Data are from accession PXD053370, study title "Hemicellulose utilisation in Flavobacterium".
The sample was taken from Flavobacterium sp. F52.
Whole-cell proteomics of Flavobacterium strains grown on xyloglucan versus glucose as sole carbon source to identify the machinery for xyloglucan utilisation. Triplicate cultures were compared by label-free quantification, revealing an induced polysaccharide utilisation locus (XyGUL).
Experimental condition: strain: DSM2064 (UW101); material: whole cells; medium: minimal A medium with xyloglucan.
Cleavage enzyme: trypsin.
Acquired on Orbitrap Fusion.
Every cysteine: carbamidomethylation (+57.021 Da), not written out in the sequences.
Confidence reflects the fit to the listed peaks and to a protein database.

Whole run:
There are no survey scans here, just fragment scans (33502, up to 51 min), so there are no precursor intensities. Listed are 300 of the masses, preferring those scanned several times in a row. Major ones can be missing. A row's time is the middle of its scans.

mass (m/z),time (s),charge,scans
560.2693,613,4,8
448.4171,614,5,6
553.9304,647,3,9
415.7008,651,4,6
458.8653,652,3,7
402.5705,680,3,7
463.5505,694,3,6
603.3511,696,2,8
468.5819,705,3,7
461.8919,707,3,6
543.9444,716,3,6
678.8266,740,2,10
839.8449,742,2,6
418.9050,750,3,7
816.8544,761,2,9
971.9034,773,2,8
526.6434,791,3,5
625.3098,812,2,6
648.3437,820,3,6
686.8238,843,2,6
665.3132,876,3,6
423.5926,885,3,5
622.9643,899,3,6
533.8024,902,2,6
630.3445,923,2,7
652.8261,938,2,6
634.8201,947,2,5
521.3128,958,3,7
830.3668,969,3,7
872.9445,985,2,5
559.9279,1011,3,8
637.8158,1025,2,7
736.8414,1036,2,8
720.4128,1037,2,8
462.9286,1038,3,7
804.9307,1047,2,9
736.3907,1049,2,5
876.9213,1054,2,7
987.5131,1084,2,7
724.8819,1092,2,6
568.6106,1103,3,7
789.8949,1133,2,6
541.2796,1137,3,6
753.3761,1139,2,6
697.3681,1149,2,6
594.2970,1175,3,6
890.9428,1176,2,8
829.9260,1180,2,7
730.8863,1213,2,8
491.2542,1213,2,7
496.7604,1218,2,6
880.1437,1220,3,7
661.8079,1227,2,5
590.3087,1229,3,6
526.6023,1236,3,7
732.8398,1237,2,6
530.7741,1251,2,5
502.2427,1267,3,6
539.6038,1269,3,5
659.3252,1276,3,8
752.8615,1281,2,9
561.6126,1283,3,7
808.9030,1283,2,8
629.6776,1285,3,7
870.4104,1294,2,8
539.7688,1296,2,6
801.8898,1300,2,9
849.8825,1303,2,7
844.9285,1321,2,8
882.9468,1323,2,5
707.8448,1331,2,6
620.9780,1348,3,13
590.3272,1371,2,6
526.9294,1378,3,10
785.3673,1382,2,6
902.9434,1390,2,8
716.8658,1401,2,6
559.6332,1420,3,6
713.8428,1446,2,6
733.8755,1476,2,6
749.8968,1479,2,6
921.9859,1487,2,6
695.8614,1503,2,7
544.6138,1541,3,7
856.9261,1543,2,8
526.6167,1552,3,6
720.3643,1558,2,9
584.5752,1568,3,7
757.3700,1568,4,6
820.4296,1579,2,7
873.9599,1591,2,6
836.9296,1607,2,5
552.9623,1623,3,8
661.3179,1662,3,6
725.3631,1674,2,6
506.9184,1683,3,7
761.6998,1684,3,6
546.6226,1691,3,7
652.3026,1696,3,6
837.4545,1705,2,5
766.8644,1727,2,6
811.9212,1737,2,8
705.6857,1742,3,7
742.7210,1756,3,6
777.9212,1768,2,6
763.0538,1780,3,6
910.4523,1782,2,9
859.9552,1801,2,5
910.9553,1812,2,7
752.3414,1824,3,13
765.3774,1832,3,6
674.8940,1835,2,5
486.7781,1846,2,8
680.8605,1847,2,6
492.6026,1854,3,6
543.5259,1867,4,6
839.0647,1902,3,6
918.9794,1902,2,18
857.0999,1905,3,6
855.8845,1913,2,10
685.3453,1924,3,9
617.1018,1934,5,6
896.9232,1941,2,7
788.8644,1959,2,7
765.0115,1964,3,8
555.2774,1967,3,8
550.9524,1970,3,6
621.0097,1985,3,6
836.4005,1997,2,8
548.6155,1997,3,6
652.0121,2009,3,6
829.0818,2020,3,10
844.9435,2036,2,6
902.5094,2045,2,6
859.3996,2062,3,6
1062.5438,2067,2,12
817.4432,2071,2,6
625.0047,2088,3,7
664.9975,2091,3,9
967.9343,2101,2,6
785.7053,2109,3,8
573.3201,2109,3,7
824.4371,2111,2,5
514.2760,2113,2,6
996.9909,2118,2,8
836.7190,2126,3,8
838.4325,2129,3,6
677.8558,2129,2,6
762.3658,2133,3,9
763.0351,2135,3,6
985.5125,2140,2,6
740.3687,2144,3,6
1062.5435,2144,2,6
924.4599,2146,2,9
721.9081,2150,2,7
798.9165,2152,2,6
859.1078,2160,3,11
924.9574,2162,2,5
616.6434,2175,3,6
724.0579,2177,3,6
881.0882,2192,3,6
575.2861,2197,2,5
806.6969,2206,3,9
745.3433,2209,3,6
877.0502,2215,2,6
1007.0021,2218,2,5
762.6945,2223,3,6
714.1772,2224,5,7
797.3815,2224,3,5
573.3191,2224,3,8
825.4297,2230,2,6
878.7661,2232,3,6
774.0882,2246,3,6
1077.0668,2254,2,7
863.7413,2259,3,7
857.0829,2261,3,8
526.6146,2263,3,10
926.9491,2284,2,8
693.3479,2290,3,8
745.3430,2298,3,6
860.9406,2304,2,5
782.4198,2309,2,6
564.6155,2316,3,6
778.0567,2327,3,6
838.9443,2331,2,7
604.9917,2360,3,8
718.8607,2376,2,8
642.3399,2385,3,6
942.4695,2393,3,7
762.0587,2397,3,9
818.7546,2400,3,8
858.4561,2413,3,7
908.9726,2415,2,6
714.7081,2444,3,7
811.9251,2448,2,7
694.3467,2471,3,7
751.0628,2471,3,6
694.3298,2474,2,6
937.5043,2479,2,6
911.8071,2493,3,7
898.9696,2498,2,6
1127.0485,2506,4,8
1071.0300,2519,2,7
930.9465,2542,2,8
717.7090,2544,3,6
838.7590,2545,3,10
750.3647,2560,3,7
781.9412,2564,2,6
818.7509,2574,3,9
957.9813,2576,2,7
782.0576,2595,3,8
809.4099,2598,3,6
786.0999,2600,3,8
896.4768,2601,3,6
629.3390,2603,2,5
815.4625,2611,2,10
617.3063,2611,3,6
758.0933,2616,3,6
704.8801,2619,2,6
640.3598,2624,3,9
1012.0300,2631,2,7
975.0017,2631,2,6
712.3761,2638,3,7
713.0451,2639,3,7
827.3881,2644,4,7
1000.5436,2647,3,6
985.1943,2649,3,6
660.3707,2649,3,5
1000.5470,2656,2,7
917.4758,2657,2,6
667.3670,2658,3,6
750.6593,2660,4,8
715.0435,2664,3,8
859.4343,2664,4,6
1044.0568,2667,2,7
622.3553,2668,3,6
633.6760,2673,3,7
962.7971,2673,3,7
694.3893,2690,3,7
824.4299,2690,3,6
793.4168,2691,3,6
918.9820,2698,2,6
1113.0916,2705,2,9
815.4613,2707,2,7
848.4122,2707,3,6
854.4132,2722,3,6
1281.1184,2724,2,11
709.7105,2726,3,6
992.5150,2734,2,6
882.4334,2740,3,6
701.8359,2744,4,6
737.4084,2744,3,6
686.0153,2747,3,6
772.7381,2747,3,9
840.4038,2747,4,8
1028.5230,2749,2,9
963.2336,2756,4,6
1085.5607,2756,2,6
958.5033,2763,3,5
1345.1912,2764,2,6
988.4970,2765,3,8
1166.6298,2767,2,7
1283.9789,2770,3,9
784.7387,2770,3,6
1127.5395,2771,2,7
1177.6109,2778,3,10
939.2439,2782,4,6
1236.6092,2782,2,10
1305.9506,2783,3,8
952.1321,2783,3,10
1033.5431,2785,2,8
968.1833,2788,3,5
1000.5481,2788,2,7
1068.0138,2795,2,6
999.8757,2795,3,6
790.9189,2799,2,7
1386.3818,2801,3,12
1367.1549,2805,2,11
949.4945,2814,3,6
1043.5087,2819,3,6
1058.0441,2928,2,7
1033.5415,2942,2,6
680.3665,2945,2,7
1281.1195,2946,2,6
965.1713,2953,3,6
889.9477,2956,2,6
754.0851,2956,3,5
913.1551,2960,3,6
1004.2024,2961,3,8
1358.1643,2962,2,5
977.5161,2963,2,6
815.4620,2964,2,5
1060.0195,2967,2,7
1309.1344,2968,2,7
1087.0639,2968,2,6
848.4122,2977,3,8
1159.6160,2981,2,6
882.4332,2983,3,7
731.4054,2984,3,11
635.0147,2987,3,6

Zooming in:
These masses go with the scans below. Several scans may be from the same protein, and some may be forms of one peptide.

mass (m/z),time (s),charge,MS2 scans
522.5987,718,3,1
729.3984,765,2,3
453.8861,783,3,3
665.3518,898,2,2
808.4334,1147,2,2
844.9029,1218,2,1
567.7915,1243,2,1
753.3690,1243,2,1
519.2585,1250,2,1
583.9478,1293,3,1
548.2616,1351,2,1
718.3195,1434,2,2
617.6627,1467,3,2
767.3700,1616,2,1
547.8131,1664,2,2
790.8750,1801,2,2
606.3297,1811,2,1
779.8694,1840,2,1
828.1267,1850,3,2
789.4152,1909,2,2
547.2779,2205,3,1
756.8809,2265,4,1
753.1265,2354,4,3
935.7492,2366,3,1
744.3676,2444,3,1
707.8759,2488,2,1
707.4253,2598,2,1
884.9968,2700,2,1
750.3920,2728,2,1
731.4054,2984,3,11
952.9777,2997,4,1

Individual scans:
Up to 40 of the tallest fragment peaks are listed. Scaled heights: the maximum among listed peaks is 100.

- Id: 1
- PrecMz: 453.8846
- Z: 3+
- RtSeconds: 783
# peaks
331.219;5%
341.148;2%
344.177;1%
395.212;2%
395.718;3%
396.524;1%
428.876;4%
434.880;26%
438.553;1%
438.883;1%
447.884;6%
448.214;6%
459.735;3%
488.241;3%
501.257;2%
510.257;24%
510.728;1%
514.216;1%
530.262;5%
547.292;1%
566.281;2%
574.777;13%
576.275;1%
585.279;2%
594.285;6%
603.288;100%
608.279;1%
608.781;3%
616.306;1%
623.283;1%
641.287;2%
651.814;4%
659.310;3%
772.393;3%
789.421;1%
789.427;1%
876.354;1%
Peptide call: GPGETEIETDRR
ID confidence: firm
Protein: GTPase HflX (hflX, A0A444W2U2, Flavobacterium anhuiense)
Fragment assignments: y2 331.219, b4 341.148, TEI internal 344.177, y6++ 395.212, y11+++ 434.880, prec-H2O+++ 447.884, prec-NH3+++ 448.214, y7++ 459.735, y8-H2O++ 501.257, y8++ 510.257, PGETE internal 514.216, y4-NH3 530.262, y4 547.292, y9++ 574.777, y10-H2O++ 594.285, y10++ 603.288, y11++ 651.814, y5-NH3 659.310, y6-NH3 772.393, y6 789.421

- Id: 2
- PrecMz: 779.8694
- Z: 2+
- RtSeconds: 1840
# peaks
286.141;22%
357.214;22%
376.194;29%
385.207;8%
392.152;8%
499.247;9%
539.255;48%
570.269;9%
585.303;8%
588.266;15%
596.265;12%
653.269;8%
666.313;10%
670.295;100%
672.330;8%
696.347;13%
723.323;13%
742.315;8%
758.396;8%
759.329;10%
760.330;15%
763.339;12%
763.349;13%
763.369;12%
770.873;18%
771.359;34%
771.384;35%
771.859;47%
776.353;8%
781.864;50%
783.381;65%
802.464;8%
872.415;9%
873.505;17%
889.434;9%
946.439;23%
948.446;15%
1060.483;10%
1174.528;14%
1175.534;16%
Peptide call: IDGVNNYIMYSNR
ID confidence: firm
Fragment assignments: b3 286.141, a4 357.214, y3 376.194, b4 385.207, NNY internal 392.152, b5 499.247, y4 539.255, b6-NH3 596.265, y5-NH3 653.269, y5 670.295, y12++ 723.323, b7-NH3 759.329, prec-NH3++ 771.359, prec-NH3++ isotope 771.859, b7 776.353, y6 783.381, b8-NH3 872.415, b8 889.434, y7 946.439, y8 1060.483, y9 1174.528, y9 isotope 1175.534

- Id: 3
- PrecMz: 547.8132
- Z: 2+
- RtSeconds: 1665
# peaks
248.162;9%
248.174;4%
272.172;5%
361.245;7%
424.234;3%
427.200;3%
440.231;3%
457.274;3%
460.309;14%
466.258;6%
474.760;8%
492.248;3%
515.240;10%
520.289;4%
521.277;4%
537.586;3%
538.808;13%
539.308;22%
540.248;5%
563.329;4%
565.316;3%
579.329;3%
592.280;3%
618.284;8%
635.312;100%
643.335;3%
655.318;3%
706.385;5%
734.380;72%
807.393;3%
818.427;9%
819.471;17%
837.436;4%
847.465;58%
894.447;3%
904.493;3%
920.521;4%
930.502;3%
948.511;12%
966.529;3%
Peptide call: RSLYDVLTK
ID confidence: firm
Protein: Gliding motility protein GldO (BB050_00766, A0A1G5KDD9, Flavobacterium anhuiense)
Fragment assignments: y2 248.162, y3 361.245, b7++ 424.234, y4 460.309, b8++ 474.760, b4 520.289, prec-H2O++ 538.808, prec-NH3++ 539.308, b5-NH3 618.284, b5 635.312, a6 706.385, b6 734.380, a7 819.471, b7 847.465, a8 920.521, b8-H2O 930.502, b8 948.511

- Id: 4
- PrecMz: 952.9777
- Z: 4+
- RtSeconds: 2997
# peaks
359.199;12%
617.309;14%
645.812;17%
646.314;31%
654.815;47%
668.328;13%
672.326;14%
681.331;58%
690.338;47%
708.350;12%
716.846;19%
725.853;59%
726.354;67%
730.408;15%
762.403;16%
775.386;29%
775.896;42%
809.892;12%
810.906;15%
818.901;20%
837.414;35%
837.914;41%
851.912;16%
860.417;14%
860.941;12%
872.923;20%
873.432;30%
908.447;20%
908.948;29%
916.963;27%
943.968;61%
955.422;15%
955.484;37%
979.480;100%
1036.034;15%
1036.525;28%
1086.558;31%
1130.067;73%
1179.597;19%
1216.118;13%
Peptide call: no reliable match

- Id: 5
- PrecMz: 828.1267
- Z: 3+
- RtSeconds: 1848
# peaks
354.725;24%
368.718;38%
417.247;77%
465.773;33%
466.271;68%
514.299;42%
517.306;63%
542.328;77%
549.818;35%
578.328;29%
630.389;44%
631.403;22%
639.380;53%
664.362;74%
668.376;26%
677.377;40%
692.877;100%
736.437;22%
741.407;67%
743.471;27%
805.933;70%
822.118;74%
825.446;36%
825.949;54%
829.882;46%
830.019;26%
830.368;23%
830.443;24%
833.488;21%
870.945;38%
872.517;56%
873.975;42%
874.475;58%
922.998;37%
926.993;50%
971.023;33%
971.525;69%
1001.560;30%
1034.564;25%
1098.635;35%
Peptide call: KKDVAPPPPPAGPTQEELLTQIR
ID confidence: firm
Fragment assignments: b7++ 368.718, b8++ 417.247, b9++ 465.773, b10++ 514.299, y4 517.306, b5 542.328, b11++ 549.818, b12++ 578.328, y5 630.389, b6 639.380, y11++ 664.362, b14-H2O++ 668.376, b14++ 677.377, y12++ 692.877, b7 736.437, b15++ 741.407, y6 743.471, b16++ 805.933, prec-H2O+++ 822.118, y15++ 825.446, y15++ isotope 825.949, b8 833.488, y7 872.517, y16++ 873.975, y16++ isotope 874.475, b18++ 926.993, y18++ 971.023, y18++ isotope 971.525, y8 1001.560, b11 1098.635

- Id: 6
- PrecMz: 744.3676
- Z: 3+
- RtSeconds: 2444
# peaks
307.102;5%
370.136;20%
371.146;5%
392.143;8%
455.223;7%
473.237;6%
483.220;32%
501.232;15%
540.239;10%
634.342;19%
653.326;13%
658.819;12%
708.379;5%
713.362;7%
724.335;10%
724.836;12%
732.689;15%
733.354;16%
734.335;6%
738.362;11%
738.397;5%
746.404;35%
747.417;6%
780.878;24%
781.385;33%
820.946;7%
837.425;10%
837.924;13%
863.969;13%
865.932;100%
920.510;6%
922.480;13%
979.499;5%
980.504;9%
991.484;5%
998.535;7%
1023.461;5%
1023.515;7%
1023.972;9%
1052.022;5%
Peptide call: EGSNLGLLMHSTDELSAELSK
ID confidence: firm
Fragment assignments: b4-H2O 370.136, a5 473.237, b5-H2O 483.220, b5 501.232, b6-H2O 540.239, y6 634.342, b7-H2O 653.326, y12++ 658.819, y13++ 724.335, y13++ isotope 724.836, b14-NH3++ 734.335, prec-H2O+++ 738.362, y7 747.417, y14++ 780.878, y14++ isotope 781.385, y15++ 837.425, y15++ isotope 837.924, y16++ 865.932, y17++ 922.480, y18++ 979.499, y9 991.484

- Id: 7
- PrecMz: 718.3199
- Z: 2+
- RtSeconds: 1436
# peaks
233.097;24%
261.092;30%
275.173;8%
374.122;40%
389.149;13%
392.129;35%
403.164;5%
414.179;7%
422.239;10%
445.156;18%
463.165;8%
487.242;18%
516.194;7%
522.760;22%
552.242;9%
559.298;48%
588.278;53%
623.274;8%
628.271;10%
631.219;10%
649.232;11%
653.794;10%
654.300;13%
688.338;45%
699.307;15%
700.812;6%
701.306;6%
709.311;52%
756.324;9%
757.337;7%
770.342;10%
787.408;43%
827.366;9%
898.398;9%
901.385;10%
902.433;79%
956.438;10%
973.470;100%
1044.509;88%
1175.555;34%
Peptide call: EMMAADVEHFQK
ID confidence: firm
Fragment assignments: a2 233.097, b2 261.092, y2 275.173, b3-H2O 374.122, MAAD internal 389.149, b3 392.129, EHF internal 414.179, y3 422.239, b4-H2O 445.156, b4 463.165, y8++ 487.242, b5-H2O 516.194, y9++ 522.760, y4 559.298, y10++ 588.278, b6-H2O 631.219, b6 649.232, y11++ 653.794, y11++ isotope 654.300, y5 688.338, prec-H2O++ 709.311, y6 787.408, y7 902.433, y8-NH3 956.438, y8 973.470, y9 1044.509, y10 1175.555

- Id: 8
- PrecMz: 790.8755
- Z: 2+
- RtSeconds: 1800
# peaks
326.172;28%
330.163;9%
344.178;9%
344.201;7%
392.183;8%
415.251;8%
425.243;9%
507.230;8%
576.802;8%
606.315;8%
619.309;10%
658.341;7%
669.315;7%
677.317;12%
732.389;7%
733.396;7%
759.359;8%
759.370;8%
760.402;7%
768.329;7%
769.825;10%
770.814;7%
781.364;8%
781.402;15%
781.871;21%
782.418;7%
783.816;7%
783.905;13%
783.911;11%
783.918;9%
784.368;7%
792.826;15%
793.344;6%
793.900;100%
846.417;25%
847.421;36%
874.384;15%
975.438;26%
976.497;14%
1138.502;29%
Peptide call: ITEVYTDSYFNTK
ID confidence: good
Protein: Gliding motility protein GldO (BB050_00766, A0A1G5KDD9, Flavobacterium anhuiense)
Fragment assignments: b3-H2O 326.172, TEV internal 330.163, b3 344.178, EVY internal 392.183, b4-H2O 425.243, b5 606.315, y6 759.370, prec-H2O++ 781.871, y7 874.384, y8 975.438, y9 1138.502

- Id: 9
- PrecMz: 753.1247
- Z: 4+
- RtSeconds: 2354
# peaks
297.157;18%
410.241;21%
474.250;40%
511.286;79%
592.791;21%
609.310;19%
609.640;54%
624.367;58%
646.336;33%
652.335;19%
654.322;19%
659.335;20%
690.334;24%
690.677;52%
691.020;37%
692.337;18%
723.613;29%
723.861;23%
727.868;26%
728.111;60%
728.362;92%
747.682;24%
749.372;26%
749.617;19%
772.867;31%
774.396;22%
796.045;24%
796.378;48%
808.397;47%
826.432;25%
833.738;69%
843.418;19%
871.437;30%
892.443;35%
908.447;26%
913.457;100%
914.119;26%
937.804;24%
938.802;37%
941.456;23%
Peptide call: TPAQLISDN(deam)DKPLAYGYVDDRDILMGK
ID confidence: good
Protein: Gliding motility protein GldO (BB050_00766, A0A1G5KDD9, Flavobacterium anhuiense)
Fragment assignments: PAQ internal 297.157, PAQL internal 410.241, y8++ 474.250, b5 511.286, b11++ 592.791, y16+++ 609.310, b6 624.367, y11-NH3++ 654.322, y6-NH3 659.335, y26++++ 727.868, y13++ 772.867, y21+++ 796.045, y21+++ isotope 796.378, y14++ 808.397, b8 826.432, y22+++ 833.738, b16++ 843.418, y23+++ 871.437, b24+++ 892.443, y16++ 913.457, y24+++ 914.119, y25+++ 937.804, b9 941.456

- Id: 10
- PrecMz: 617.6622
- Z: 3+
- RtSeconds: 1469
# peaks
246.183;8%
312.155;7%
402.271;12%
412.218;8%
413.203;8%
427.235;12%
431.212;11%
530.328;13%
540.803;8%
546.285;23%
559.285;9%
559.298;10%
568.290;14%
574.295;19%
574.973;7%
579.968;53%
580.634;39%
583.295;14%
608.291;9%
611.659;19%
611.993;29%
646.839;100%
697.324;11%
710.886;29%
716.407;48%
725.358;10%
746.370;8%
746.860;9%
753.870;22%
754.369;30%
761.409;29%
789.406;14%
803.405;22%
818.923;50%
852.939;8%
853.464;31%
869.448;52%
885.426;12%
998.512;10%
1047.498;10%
Peptide call: LTDTKPDNLHWQGVVK
ID confidence: tentative
Not ruled out: LTDTKPDNIHWQGVVK - tentative
Protein: Nicotinate phosphoribosyltransferase (pncB2, A0AAC9D0D6, Flavobacterium anhuiense)
Fragment assignments (best match): y2 246.183, b3-H2O 312.155, y4 402.271, b4-H2O 413.203, y7++ 427.235, b4 431.212, y5 530.328, y9++ 540.803, y14+++ 546.285, b10-H2O++ 559.285, b10++ 568.290, y15+++ 579.968, prec-H2O+++ 611.659, prec-H2O+++ isotope 611.993, y11++ 646.839, y12++ 710.886, y6 716.407, b12++ 725.358, b13++ 753.870, b13++ isotope 754.369, y13++ 761.409, b14++ 803.405, y14++ 818.923, b15++ 852.939, y7 853.464, y15++ 869.448, b8 885.426, b9 998.512

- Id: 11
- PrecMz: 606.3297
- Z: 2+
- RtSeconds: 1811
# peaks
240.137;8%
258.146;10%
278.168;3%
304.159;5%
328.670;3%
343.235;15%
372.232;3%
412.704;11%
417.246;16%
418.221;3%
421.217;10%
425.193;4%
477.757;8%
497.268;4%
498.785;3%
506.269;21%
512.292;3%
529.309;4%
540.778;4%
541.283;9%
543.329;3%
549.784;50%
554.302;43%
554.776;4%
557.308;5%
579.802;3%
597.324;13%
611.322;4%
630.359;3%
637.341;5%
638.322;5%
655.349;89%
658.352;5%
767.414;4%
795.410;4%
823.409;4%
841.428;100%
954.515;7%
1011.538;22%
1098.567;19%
Peptide call: LSGLWTHLER
ID confidence: firm
Protein: GTPase HflX (hflX, A0A444W2U2, Flavobacterium anhuiense)
Fragment assignments: b3-H2O 240.137, b3 258.146, y2 304.159, y6-NH3++ 412.704, y3 417.246, y6++ 421.217, WTH internal 425.193, y7++ 477.757, y8-H2O++ 497.268, y8++ 506.269, a5 529.309, y9-H2O++ 540.778, y9++ 549.784, y4 554.302, b5 557.308, prec-H2O++ 597.324, a6 630.359, y5-H2O 637.341, y5-NH3 638.322, y5 655.349, b6 658.352, a7 767.414, b7 795.410, y6-H2O 823.409, y6 841.428, y7 954.515, y8 1011.538, y9 1098.567

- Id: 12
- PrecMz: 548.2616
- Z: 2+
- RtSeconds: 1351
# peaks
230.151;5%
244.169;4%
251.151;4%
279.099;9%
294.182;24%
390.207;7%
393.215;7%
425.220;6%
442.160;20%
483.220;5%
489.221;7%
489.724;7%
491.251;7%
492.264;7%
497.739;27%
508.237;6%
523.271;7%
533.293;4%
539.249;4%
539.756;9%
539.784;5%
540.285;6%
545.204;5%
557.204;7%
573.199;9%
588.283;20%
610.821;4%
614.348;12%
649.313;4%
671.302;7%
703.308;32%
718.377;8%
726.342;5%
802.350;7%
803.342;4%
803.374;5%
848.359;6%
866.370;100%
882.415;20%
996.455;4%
Peptide call: TKYDYMFK
ID confidence: firm
Protein: Outer membrane protein (SAMN02927916_0220, A0ABY0M5C9, Flavobacterium anhuiense)
Fragment assignments: b2 230.151, YD internal 279.099, y2 294.182, b3 393.215, y3 425.220, YDY internal 442.160, y7-NH3++ 489.221, y7-NH3++ isotope 489.724, y7++ 497.739, b4 508.237, prec-H2O++ 539.249, prec-NH3++ 539.756, DYMF internal 557.204, YDYM internal 573.199, y4 588.283, b5 671.302, y5 703.308, b6 802.350, y6-H2O 848.359, y6 866.370

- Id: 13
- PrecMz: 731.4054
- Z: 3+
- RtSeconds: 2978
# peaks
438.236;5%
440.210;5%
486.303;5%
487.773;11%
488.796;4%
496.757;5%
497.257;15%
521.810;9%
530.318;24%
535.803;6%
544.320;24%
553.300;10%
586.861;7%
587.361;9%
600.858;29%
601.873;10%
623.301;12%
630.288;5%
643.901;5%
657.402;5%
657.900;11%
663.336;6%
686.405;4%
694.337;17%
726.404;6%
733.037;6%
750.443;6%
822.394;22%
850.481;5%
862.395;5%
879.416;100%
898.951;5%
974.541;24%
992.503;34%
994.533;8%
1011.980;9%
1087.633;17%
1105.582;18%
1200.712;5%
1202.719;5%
Peptide call: KPFIVFGQGIILGQAEAEFK
ID confidence: good
Fragment assignments: y8++ 440.210, b4 486.303, b9++ 487.773, y9++ 496.757, b10-NH3++ 535.803, b10++ 544.320, y10++ 553.300, b11++ 600.858, y5 623.301, b12++ 657.402, y6 694.337, y7 822.394, y8-NH3 862.395, y8 879.416, b9 974.541, y9 992.503, b10 1087.633, y10 1105.582, b11 1200.712

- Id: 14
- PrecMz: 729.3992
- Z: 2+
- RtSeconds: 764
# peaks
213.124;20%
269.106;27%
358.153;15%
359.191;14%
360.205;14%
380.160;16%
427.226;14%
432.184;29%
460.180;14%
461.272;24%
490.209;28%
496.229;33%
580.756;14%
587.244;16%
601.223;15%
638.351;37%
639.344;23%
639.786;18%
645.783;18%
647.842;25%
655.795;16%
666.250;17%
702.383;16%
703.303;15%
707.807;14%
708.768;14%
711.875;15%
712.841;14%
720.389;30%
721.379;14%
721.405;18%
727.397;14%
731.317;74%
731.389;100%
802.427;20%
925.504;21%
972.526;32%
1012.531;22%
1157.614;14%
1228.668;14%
Peptide call: KTAQGGLAPTSPTTK
ID confidence: fair
Not ruled out: KTAQGGIAPTSPTTK - speculative
Protein: Pregnancy-associated plasma protein-A (SAMN02927916_2599, A0ABY0LUV4, Flavobacterium anhuiense)
Fragment assignments (best match): b2-NH3 213.124, b7-H2O 638.351, b7-NH3 639.344, b14-NH3++ 647.842, prec-H2O++ 720.389, b8 727.397, y7 731.389, y8 802.427, b10 925.504, y10 972.526, b11 1012.531, y12 1157.614, y13 1228.668

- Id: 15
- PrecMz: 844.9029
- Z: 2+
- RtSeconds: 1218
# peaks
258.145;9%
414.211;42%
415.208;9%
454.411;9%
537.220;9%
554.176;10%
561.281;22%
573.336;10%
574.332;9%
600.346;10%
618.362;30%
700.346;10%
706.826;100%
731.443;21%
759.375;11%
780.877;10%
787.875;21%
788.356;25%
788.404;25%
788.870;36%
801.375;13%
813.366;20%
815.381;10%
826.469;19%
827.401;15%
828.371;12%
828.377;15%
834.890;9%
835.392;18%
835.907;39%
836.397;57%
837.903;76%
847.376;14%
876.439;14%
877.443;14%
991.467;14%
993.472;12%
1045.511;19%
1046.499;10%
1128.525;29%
Peptide call: IYHFHDTSDTSPLR
ID confidence: firm
Fragment assignments: b3 414.211, HFHD internal 537.220, b4 561.281, y5 573.336, y12++ 706.826, y13++ 788.356, b6 813.366, prec-NH3++ 836.397, y8 876.439, y8 isotope 877.443, y9 991.467, y10 1128.525

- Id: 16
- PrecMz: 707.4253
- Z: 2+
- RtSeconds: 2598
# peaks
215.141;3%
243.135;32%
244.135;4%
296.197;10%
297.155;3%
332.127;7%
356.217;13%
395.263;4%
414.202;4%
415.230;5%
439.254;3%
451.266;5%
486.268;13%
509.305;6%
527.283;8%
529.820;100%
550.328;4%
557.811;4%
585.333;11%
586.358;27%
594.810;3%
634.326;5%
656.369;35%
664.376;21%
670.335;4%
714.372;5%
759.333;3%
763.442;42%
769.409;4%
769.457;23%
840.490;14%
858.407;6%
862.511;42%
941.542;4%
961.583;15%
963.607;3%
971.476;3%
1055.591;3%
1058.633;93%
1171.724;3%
Peptide call: IEIPVVVNVLYR
ID confidence: firm
Protein: Pregnancy-associated plasma protein-A (SAMN02927916_2599, A0ABY0LUV4, Flavobacterium anhuiense)
Fragment assignments: a2 215.141, b2 243.135, PVV internal 296.197, b3 356.217, PVVV internal 395.263, EIPV internal 439.254, y3 451.266, PVVVN internal 509.305, y9++ 529.820, y4 550.328, y10++ 586.358, y5 664.376, y6 763.442, y7 862.511, y8 961.583, y9 1058.633, y10 1171.724

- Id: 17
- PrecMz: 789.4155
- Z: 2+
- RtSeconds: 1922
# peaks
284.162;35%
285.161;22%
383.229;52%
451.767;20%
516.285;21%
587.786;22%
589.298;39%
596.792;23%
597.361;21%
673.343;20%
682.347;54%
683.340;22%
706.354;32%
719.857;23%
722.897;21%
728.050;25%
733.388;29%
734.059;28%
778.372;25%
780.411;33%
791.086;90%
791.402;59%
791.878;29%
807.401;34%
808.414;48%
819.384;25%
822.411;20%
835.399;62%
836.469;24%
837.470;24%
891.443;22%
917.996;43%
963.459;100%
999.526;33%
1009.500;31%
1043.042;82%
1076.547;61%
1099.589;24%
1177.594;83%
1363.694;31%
Peptide call: TISVTLQEETSELK
ID confidence: good
Fragment assignments: b3-H2O 284.162, b4-H2O 383.229, y10++ 589.298, b6-H2O 597.361, y12-H2O++ 673.343, y12++ 682.347, y6 706.354, prec-H2O++ 780.411, y7 835.399, y8 963.459, y9 1076.547, y10 1177.594, y12 1363.694

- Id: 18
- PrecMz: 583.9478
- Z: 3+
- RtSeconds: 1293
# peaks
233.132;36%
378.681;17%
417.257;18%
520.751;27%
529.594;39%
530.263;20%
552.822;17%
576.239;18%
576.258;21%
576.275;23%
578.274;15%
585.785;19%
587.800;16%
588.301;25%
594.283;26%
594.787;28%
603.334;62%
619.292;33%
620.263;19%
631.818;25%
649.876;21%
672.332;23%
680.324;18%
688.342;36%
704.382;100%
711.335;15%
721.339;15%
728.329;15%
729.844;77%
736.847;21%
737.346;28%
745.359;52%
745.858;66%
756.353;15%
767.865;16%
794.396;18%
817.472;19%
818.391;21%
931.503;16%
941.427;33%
Peptide call: YKN(deam)GVFVGQHGSWNR
ID confidence: good
Fragment assignments: y6++ 378.681, y9++ 520.751, y14+++ 529.594, prec-NH3+++ 578.274, b11-H2O++ 585.785, y10++ 594.283, b11++ 594.787, y5 619.292, y12++ 672.332, y13-NH3++ 721.339, y13++ 729.844, y6 756.353, y8 941.427

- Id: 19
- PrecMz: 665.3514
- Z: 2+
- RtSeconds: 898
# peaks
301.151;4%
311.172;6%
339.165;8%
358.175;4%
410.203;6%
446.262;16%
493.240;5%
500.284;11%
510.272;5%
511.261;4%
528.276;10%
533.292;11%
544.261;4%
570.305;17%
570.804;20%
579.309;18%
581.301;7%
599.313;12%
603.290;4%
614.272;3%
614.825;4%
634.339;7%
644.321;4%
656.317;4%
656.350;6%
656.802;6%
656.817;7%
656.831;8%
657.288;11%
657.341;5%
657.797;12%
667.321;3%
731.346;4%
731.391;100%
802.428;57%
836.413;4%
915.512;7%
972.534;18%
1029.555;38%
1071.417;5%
Peptide call: TAQGGLAPTSPTTK
ID confidence: fair
Not ruled out: TAQGGIAPTSPTTK - speculative
Protein: Pregnancy-associated plasma protein-A (SAMN02927916_2599, A0ABY0LUV4, Flavobacterium anhuiense)
Fragment assignments (best match): b3 301.151, b4 358.175, y4 446.262, a6 500.284, b6 528.276, y5 533.292, y12-H2O++ 570.305, y12-H2O++ isotope 570.804, y12++ 579.309, b7-H2O 581.301, b7 599.313, y13++ 614.825, y6 634.339, prec-H2O++ 656.350, y7 731.391, y8 802.428, y9 915.512, y10 972.534, y11 1029.555

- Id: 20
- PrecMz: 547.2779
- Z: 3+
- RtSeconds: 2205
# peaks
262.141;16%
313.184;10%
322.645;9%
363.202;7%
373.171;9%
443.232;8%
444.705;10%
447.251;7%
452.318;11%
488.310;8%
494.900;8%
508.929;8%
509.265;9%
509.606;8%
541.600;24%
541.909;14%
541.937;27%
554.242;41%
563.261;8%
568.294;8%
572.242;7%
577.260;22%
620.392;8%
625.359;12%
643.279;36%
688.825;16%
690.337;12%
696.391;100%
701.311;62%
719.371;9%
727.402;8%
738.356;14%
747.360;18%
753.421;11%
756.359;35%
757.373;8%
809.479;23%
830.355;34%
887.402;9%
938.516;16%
Peptide call: unidentified
Several fragments fit a peptide of similar m/z: KPLIEDIEFYEDK (3+, m/z 546.94): y2 262.141, y4 554.242, b6 696.391, y5 701.311, b7 809.479, y6 830.355, b8 938.516

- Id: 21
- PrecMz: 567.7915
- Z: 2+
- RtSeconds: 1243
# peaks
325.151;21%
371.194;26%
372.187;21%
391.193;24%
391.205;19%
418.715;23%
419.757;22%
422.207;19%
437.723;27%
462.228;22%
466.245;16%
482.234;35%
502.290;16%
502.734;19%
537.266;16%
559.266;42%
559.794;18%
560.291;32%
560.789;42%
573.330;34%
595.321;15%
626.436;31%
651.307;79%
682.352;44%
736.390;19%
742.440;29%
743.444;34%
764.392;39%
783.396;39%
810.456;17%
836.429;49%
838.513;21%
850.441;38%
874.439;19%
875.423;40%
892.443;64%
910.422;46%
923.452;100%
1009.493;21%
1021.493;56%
Peptide call: IEQINNFEK
ID confidence: good
Protein: Polyphosphate:nucleotide phosphotransferase, PPK2 family (SAMN02927916_3055, A0ABY0LVV4, Flavobacterium anhuiense)
Fragment assignments: b3 371.194, y7-H2O++ 437.723, y8-NH3++ 502.734, y4 537.266, y5 651.307, y6 764.392, y7-H2O 874.439, y7-NH3 875.423, y7 892.443, y8 1021.493

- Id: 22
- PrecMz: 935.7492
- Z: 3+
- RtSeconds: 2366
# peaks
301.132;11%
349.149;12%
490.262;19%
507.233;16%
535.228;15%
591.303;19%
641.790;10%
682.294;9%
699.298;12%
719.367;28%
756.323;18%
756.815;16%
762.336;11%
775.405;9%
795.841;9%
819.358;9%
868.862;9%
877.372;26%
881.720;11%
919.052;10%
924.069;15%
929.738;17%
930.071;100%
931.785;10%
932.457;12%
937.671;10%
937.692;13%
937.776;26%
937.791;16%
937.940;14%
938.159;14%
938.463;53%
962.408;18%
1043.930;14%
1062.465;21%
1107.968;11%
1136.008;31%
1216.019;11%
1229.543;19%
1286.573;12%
Peptide call: YANWFTLHNFNN(deam)NDGNYQTIDSR
ID confidence: tentative
Not ruled out: YANWFTLHN(deam)FNNNDGNYQTIDSR - speculative; YANWFTLHNFN(deam)NNDGNYQTIDSR - speculative; YANWFTLHNFNNN(deam)DGNYQTIDSR - speculative
Protein: TonB-dependent Receptor Plug Domain protein (BB050_03029, A0AAC9D1N5, Flavobacterium anhuiense)
Fragment assignments (best match): b3 349.149, y4 490.262, a4 507.233, b4 535.228, y5 591.303, y11++ 641.790, b5 682.294, y12++ 699.298, y6 719.367, y13++ 756.323, b12++ 762.336, b13++ 819.358, prec-H2O+++ 929.738, prec-NH3+++ 930.071, b16++ 962.408, b17++ 1043.930, y18++ 1062.465, b18++ 1107.968, y19++ 1136.008

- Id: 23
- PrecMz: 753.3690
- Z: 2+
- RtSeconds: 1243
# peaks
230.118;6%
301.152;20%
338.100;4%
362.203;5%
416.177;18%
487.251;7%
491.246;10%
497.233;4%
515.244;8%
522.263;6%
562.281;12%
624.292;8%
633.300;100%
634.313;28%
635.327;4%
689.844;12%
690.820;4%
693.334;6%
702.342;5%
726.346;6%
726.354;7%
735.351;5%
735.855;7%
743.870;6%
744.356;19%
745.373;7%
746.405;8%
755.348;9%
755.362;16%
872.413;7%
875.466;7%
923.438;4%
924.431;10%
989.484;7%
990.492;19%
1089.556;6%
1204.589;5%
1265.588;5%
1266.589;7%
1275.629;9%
Peptide call: not identified
Several fragments fit a peptide of similar m/z: TQADVDQLAAETNK (2+, m/z 752.37): b3 301.152, y3 362.203, b4 416.177, y4 491.246, b5 515.244, y5 562.281, y7 746.405, y9 989.484

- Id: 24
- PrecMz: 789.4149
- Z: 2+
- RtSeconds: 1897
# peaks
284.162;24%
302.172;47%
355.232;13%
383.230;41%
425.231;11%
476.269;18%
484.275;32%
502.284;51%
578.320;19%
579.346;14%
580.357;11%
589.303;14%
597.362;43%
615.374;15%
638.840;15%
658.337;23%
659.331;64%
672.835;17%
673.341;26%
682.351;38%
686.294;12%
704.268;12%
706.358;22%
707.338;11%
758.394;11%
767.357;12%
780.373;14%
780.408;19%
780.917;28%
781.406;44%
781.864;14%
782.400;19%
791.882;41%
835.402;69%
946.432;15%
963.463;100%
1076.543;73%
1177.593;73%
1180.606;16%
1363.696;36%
The same precursor as scan 17 and at about the same time. Shared peaks include that scan's y6, y7, y8, y9, y10, y10++, y12 and y12++.
Peptide call: TISVTLQEETSELK
ID confidence: firm
Fragment assignments: b3-H2O 284.162, b3 302.172, b4-H2O 383.230, y4 476.269, b5-H2O 484.275, b5 502.284, y10++ 589.303, b6-H2O 597.362, b6 615.374, y11++ 638.840, y12-H2O++ 673.341, y12++ 682.351, y6 706.358, prec-H2O++ 780.408, prec-NH3++ 780.917, y7 835.402, y8-NH3 946.432, y8 963.463, y9 1076.543, y10 1177.593, y12 1363.696

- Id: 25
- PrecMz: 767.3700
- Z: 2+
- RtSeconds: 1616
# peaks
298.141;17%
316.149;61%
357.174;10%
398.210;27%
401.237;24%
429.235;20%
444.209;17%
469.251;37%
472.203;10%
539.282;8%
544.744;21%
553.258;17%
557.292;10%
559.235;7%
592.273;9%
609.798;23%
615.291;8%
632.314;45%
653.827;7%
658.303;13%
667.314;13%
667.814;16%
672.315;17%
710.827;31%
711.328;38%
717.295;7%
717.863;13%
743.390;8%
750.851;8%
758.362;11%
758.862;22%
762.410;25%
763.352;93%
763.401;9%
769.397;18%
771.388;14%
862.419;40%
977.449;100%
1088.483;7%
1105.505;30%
Peptide call: LSDLQDVMYAHNK
ID confidence: firm
Protein: Polyphosphate:nucleotide phosphotransferase, PPK2 family (SAMN02927916_3055, A0ABY0LVV4, Flavobacterium anhuiense)
Fragment assignments: b3-H2O 298.141, b3 316.149, DLQ internal 357.174, y3 398.210, a4 401.237, b4 429.235, SDLQ internal 444.209, y4 469.251, DLQD internal 472.203, b5-H2O 539.282, y9-NH3++ 544.744, y9++ 553.258, b5 557.292, y10++ 609.798, y5-NH3 615.291, y5 632.314, y11-H2O++ 658.303, y11++ 667.314, y11++ isotope 667.814, b6 672.315, y12++ 710.827, y12++ isotope 711.328, a7 743.390, prec-H2O++ 758.362, prec-NH3++ 758.862, y6 763.352, b7 771.388, y7 862.419, y8 977.449, y9-NH3 1088.483, y9 1105.505

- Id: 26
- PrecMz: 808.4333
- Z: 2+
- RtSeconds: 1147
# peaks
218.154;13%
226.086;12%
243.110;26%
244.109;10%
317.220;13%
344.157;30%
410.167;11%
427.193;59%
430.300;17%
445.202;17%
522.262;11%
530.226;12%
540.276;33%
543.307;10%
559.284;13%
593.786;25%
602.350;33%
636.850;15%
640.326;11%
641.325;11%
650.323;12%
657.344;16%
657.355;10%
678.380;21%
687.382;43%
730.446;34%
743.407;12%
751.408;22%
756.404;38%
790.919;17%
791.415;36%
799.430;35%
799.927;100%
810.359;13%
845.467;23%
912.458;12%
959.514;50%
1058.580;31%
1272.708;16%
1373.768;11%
Peptide call: NQTTLVNDKGDLVAK
ID confidence: firm
Fragment assignments: y2 218.154, b2-NH3 226.086, b2 243.110, y3 317.220, b3 344.157, b4-H2O 427.193, y4 430.300, b4 445.202, b5-H2O 540.276, b11++ 593.786, y6 602.350, y12++ 636.850, b6-NH3 640.326, b12-H2O++ 641.325, b12++ 650.323, b6 657.355, y13-H2O++ 678.380, y13++ 687.382, y7 730.446, y14++ 751.408, prec-H2O++ 799.430, prec-NH3++ 799.927, y8 845.467, y9 959.514, y10 1058.580, y12 1272.708, y13 1373.768

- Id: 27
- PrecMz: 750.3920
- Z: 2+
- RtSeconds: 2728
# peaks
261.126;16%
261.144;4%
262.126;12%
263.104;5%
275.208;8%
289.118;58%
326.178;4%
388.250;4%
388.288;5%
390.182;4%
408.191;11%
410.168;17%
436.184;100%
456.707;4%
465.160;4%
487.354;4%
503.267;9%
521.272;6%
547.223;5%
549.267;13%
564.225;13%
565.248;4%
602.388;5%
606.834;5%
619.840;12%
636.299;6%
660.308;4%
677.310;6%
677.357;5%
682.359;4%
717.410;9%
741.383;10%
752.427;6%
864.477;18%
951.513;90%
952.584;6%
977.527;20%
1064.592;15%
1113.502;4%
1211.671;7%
Peptide call: (+26)-FDFISFDDVIKK
ID confidence: tentative
Not ruled out: (+26)-FDFISFDDVLKK - tentative
Protein: Uridylate kinase (pyrH, A0AAC9GHZ7, Flavobacterium anhuiense)
Fragment assignments (best match): a2 261.126, y2 275.208, b2 289.118, y3 388.288, a3 408.191, b3 436.184, SFDD internal 465.160, y4 487.354, a4 521.272, b4 549.267, y5 602.388, b5 636.299, y6 717.410, prec-H2O++ 741.383, y7 864.477, y8 951.513, y9 1064.592, y10 1211.671

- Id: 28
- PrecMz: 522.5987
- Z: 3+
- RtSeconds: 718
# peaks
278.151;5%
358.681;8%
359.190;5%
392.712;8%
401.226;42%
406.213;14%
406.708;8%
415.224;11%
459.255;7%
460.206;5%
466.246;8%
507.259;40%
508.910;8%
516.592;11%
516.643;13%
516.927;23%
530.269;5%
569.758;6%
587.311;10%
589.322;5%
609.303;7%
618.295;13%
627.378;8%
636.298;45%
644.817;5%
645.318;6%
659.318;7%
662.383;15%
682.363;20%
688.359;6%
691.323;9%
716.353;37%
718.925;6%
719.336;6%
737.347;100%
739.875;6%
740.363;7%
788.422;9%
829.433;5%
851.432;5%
Peptide call: SDKKQEITETGAMK
ID confidence: firm
Fragment assignments: y2 278.151, b6++ 358.681, y4 406.213, b7-NH3++ 406.708, b7++ 415.224, b4 459.255, y5 507.259, prec-H2O+++ 516.592, prec-NH3+++ 516.927, b9++ 530.269, b5 587.311, b11++ 609.303, y6-H2O 618.295, y6 636.298, b12++ 644.817, b12++ isotope 645.318, y12++ 682.363, a6 688.359, b6 716.353, y7-H2O 719.336, y7 737.347, y13++ 739.875, b7 829.433

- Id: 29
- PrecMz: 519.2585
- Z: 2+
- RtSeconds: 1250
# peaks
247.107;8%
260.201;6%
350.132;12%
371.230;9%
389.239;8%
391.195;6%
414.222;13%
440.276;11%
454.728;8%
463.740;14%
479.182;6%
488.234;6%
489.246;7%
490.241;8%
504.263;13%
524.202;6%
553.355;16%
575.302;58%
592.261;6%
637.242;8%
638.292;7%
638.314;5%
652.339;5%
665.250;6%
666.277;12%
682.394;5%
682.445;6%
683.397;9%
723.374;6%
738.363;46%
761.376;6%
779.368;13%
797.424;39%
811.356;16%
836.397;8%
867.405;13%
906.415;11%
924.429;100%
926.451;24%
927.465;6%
Peptide call: LGEYADEIK
ID confidence: firm
Protein: Uridylate kinase (pyrH, A0AAC9GHZ7, Flavobacterium anhuiense)
Fragment assignments: y2 260.201, GEY internal 350.132, y3-H2O 371.230, y3 389.239, y4 504.263, y5 575.302, y6 738.363, y7 867.405, y8-H2O 906.415, y8 924.429

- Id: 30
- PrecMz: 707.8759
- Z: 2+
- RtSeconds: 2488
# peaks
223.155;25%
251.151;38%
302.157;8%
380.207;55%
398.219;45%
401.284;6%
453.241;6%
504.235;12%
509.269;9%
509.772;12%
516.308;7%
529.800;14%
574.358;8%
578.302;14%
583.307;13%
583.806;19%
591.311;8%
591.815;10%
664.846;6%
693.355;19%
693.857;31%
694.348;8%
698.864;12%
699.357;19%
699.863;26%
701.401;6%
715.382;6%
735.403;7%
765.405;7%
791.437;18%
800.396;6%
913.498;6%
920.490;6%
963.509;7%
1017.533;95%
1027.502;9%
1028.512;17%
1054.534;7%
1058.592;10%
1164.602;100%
Peptide call: HIFPEGFADLLR
ID confidence: firm
Protein: Nicotinate phosphoribosyltransferase (pncB2, A0AAC9D0D6, Flavobacterium anhuiense)
Fragment assignments: a2 223.155, b2 251.151, b3-H2O 380.207, b3 398.219, y3 401.284, y9++ 509.269, y4 516.308, prec-H2O++ 698.864, prec-NH3++ 699.357, prec-NH3++ isotope 699.863, y7 791.437, y8 920.490, y9 1017.533, y10 1164.602

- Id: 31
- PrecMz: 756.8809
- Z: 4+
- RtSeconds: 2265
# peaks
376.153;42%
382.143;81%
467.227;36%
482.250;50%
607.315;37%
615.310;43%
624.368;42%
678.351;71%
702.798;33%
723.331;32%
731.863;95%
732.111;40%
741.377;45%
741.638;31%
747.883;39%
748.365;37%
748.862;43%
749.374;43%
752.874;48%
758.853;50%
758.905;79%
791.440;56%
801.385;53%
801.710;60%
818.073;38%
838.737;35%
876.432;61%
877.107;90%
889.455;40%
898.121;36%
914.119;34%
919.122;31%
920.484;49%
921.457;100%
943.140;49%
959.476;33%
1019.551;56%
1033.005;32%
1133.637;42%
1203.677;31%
Compared with scan 9, the neutral mass is about 15.02 Da heavier. Recurring here: scan 9's b6. Moved by the same mass, divided by the ion's charge: that scan's y22+++ to 838.737, y23+++ to 876.432, y24+++ to 919.122.
Peptide call: TPAQLISDNDKPLAYGYVDDRDILM(ox)GK
ID confidence: tentative
Protein: Gliding motility protein GldO (BB050_00766, A0A1G5KDD9, Flavobacterium anhuiense), if the peptide is right
Fragment assignments: y8++ 482.250, b6 624.368, y22+++ 838.737, y23+++ 876.432, y16-CH4SO++ 889.455, y24+++ 919.122, y16++ 921.457
Probably co-isolated: M(ox)YAIVEIAGQQFK (2+, m/z 757.38): b3 382.143, y5 607.315, y6 678.351, b6 723.331, y7 791.440, y8 920.484, y9 1019.551

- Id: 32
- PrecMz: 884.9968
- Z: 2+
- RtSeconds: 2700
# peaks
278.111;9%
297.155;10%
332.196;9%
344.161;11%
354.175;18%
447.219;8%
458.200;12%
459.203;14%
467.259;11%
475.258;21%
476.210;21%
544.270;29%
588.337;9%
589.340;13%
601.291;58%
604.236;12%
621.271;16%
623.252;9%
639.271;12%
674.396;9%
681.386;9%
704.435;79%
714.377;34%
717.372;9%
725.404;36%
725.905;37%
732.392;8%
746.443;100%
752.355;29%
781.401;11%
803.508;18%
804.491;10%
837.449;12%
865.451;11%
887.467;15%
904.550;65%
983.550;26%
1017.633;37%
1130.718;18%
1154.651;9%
Peptide call: YNPTYLITVPSFLLK
ID confidence: firm
Fragment assignments: b2 278.111, b4-H2O 458.200, PTYL internal 475.258, b4 476.210, PTYLI internal 588.337, b5-H2O 621.271, b5 639.271, y6 704.435, y13++ 746.443, b6 752.355, y7 803.508, a7 837.449, b7 865.451, y8 904.550, y9 1017.633, y10 1130.718

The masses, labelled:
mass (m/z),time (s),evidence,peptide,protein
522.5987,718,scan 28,SDKKQEITETGAMK,-
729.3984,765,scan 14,KTAQGGLAPTSPTTK (I or L uncertain),Pregnancy-associated plasma protein-A (A0ABY0LUV4)
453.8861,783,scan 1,GPGETEIETDRR,hflX
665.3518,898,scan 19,TAQGGLAPTSPTTK (I or L uncertain),Pregnancy-associated plasma protein-A (A0ABY0LUV4)
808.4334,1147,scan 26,NQTTLVNDKGDLVAK,-
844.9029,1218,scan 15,IYHFHDTSDTSPLR,-
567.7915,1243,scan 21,IEQINNFEK,"Polyphosphate:nucleotide phosphotransferase, PPK2 family (A0ABY0LVV4)"
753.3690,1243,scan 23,not assigned,-
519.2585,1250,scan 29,LGEYADEIK,pyrH
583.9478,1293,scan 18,YKN(deam)GVFVGQHGSWNR,-
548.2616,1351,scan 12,TKYDYMFK,Outer membrane protein (A0ABY0M5C9)
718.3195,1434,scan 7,EMMAADVEHFQK,-
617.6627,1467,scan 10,LTDTKPDNLHWQGVVK (I or L uncertain),pncB2
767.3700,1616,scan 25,LSDLQDVMYAHNK,"Polyphosphate:nucleotide phosphotransferase, PPK2 family (A0ABY0LVV4)"
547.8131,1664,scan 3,RSLYDVLTK,Gliding motility protein GldO (A0A1G5KDD9)
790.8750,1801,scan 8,ITEVYTDSYFNTK,Gliding motility protein GldO (A0A1G5KDD9)
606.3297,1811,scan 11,LSGLWTHLER,hflX
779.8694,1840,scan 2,IDGVNNYIMYSNR,-
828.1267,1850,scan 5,KKDVAPPPPPAGPTQEELLTQIR,-
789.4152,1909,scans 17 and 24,TISVTLQEETSELK,-
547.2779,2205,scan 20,not assigned,-
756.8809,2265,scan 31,TPAQLISDNDKPLAYGYVDDRDILM(ox)GK (uncertain),"Gliding motility protein GldO (A0A1G5KDD9), if the peptide is right"
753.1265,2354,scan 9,TPAQLISDN(deam)DKPLAYGYVDDRDILMGK,Gliding motility protein GldO (A0A1G5KDD9)
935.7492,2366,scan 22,YANWFTLHNFNN(deam)NDGNYQTIDSR (site uncertain),TonB-dependent Receptor Plug Domain protein (A0AAC9D1N5)
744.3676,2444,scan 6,EGSNLGLLMHSTDELSAELSK,-
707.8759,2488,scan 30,HIFPEGFADLLR,pncB2
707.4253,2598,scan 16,IEIPVVVNVLYR,Pregnancy-associated plasma protein-A (A0ABY0LUV4)
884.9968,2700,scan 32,YNPTYLITVPSFLLK,-
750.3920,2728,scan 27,(+26)-FDFISFDDVIKK (I or L uncertain),pyrH
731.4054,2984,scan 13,KPFIVFGQGIILGQAEAEFK,-
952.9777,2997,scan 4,not assigned,-

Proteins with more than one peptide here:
- Scans 1 and 11: 2 peptides of GTPase HflX (hflX, A0A444W2U2, Flavobacterium anhuiense). These scans cover residues 140-149 and 158-169 of its 410 residues.
- Scans 3, 8 and 9: 3 peptides of Gliding motility protein GldO (BB050_00766, A0A1G5KDD9, Flavobacterium anhuiense). These scans cover residues 38-64, 94-102 and 109-121 of its 329 residues. Scan 31 may belong here too.
- Scans 10 and 30: 2 peptides of Nicotinate phosphoribosyltransferase (pncB2, A0AAC9D0D6, Flavobacterium anhuiense). These scans cover residues 58-69 and 367-382 of its 407 residues.
- Scans 14, 16 and 19: 3 peptides of Pregnancy-associated plasma protein-A (SAMN02927916_2599, A0ABY0LUV4, Flavobacterium anhuiense). These scans cover residues 81-92 and 162-176 of its 320 residues.
- Scans 21 and 25: 2 peptides of Polyphosphate:nucleotide phosphotransferase, PPK2 family (SAMN02927916_3055, A0ABY0LVV4, Flavobacterium anhuiense). These scans cover residues 44-56 and 162-170 of its 292 residues.
- Scans 27 and 29: 2 peptides of Uridylate kinase (pyrH, A0AAC9GHZ7, Flavobacterium anhuiense). These scans cover residues 28-36 and 178-189 of its 235 residues.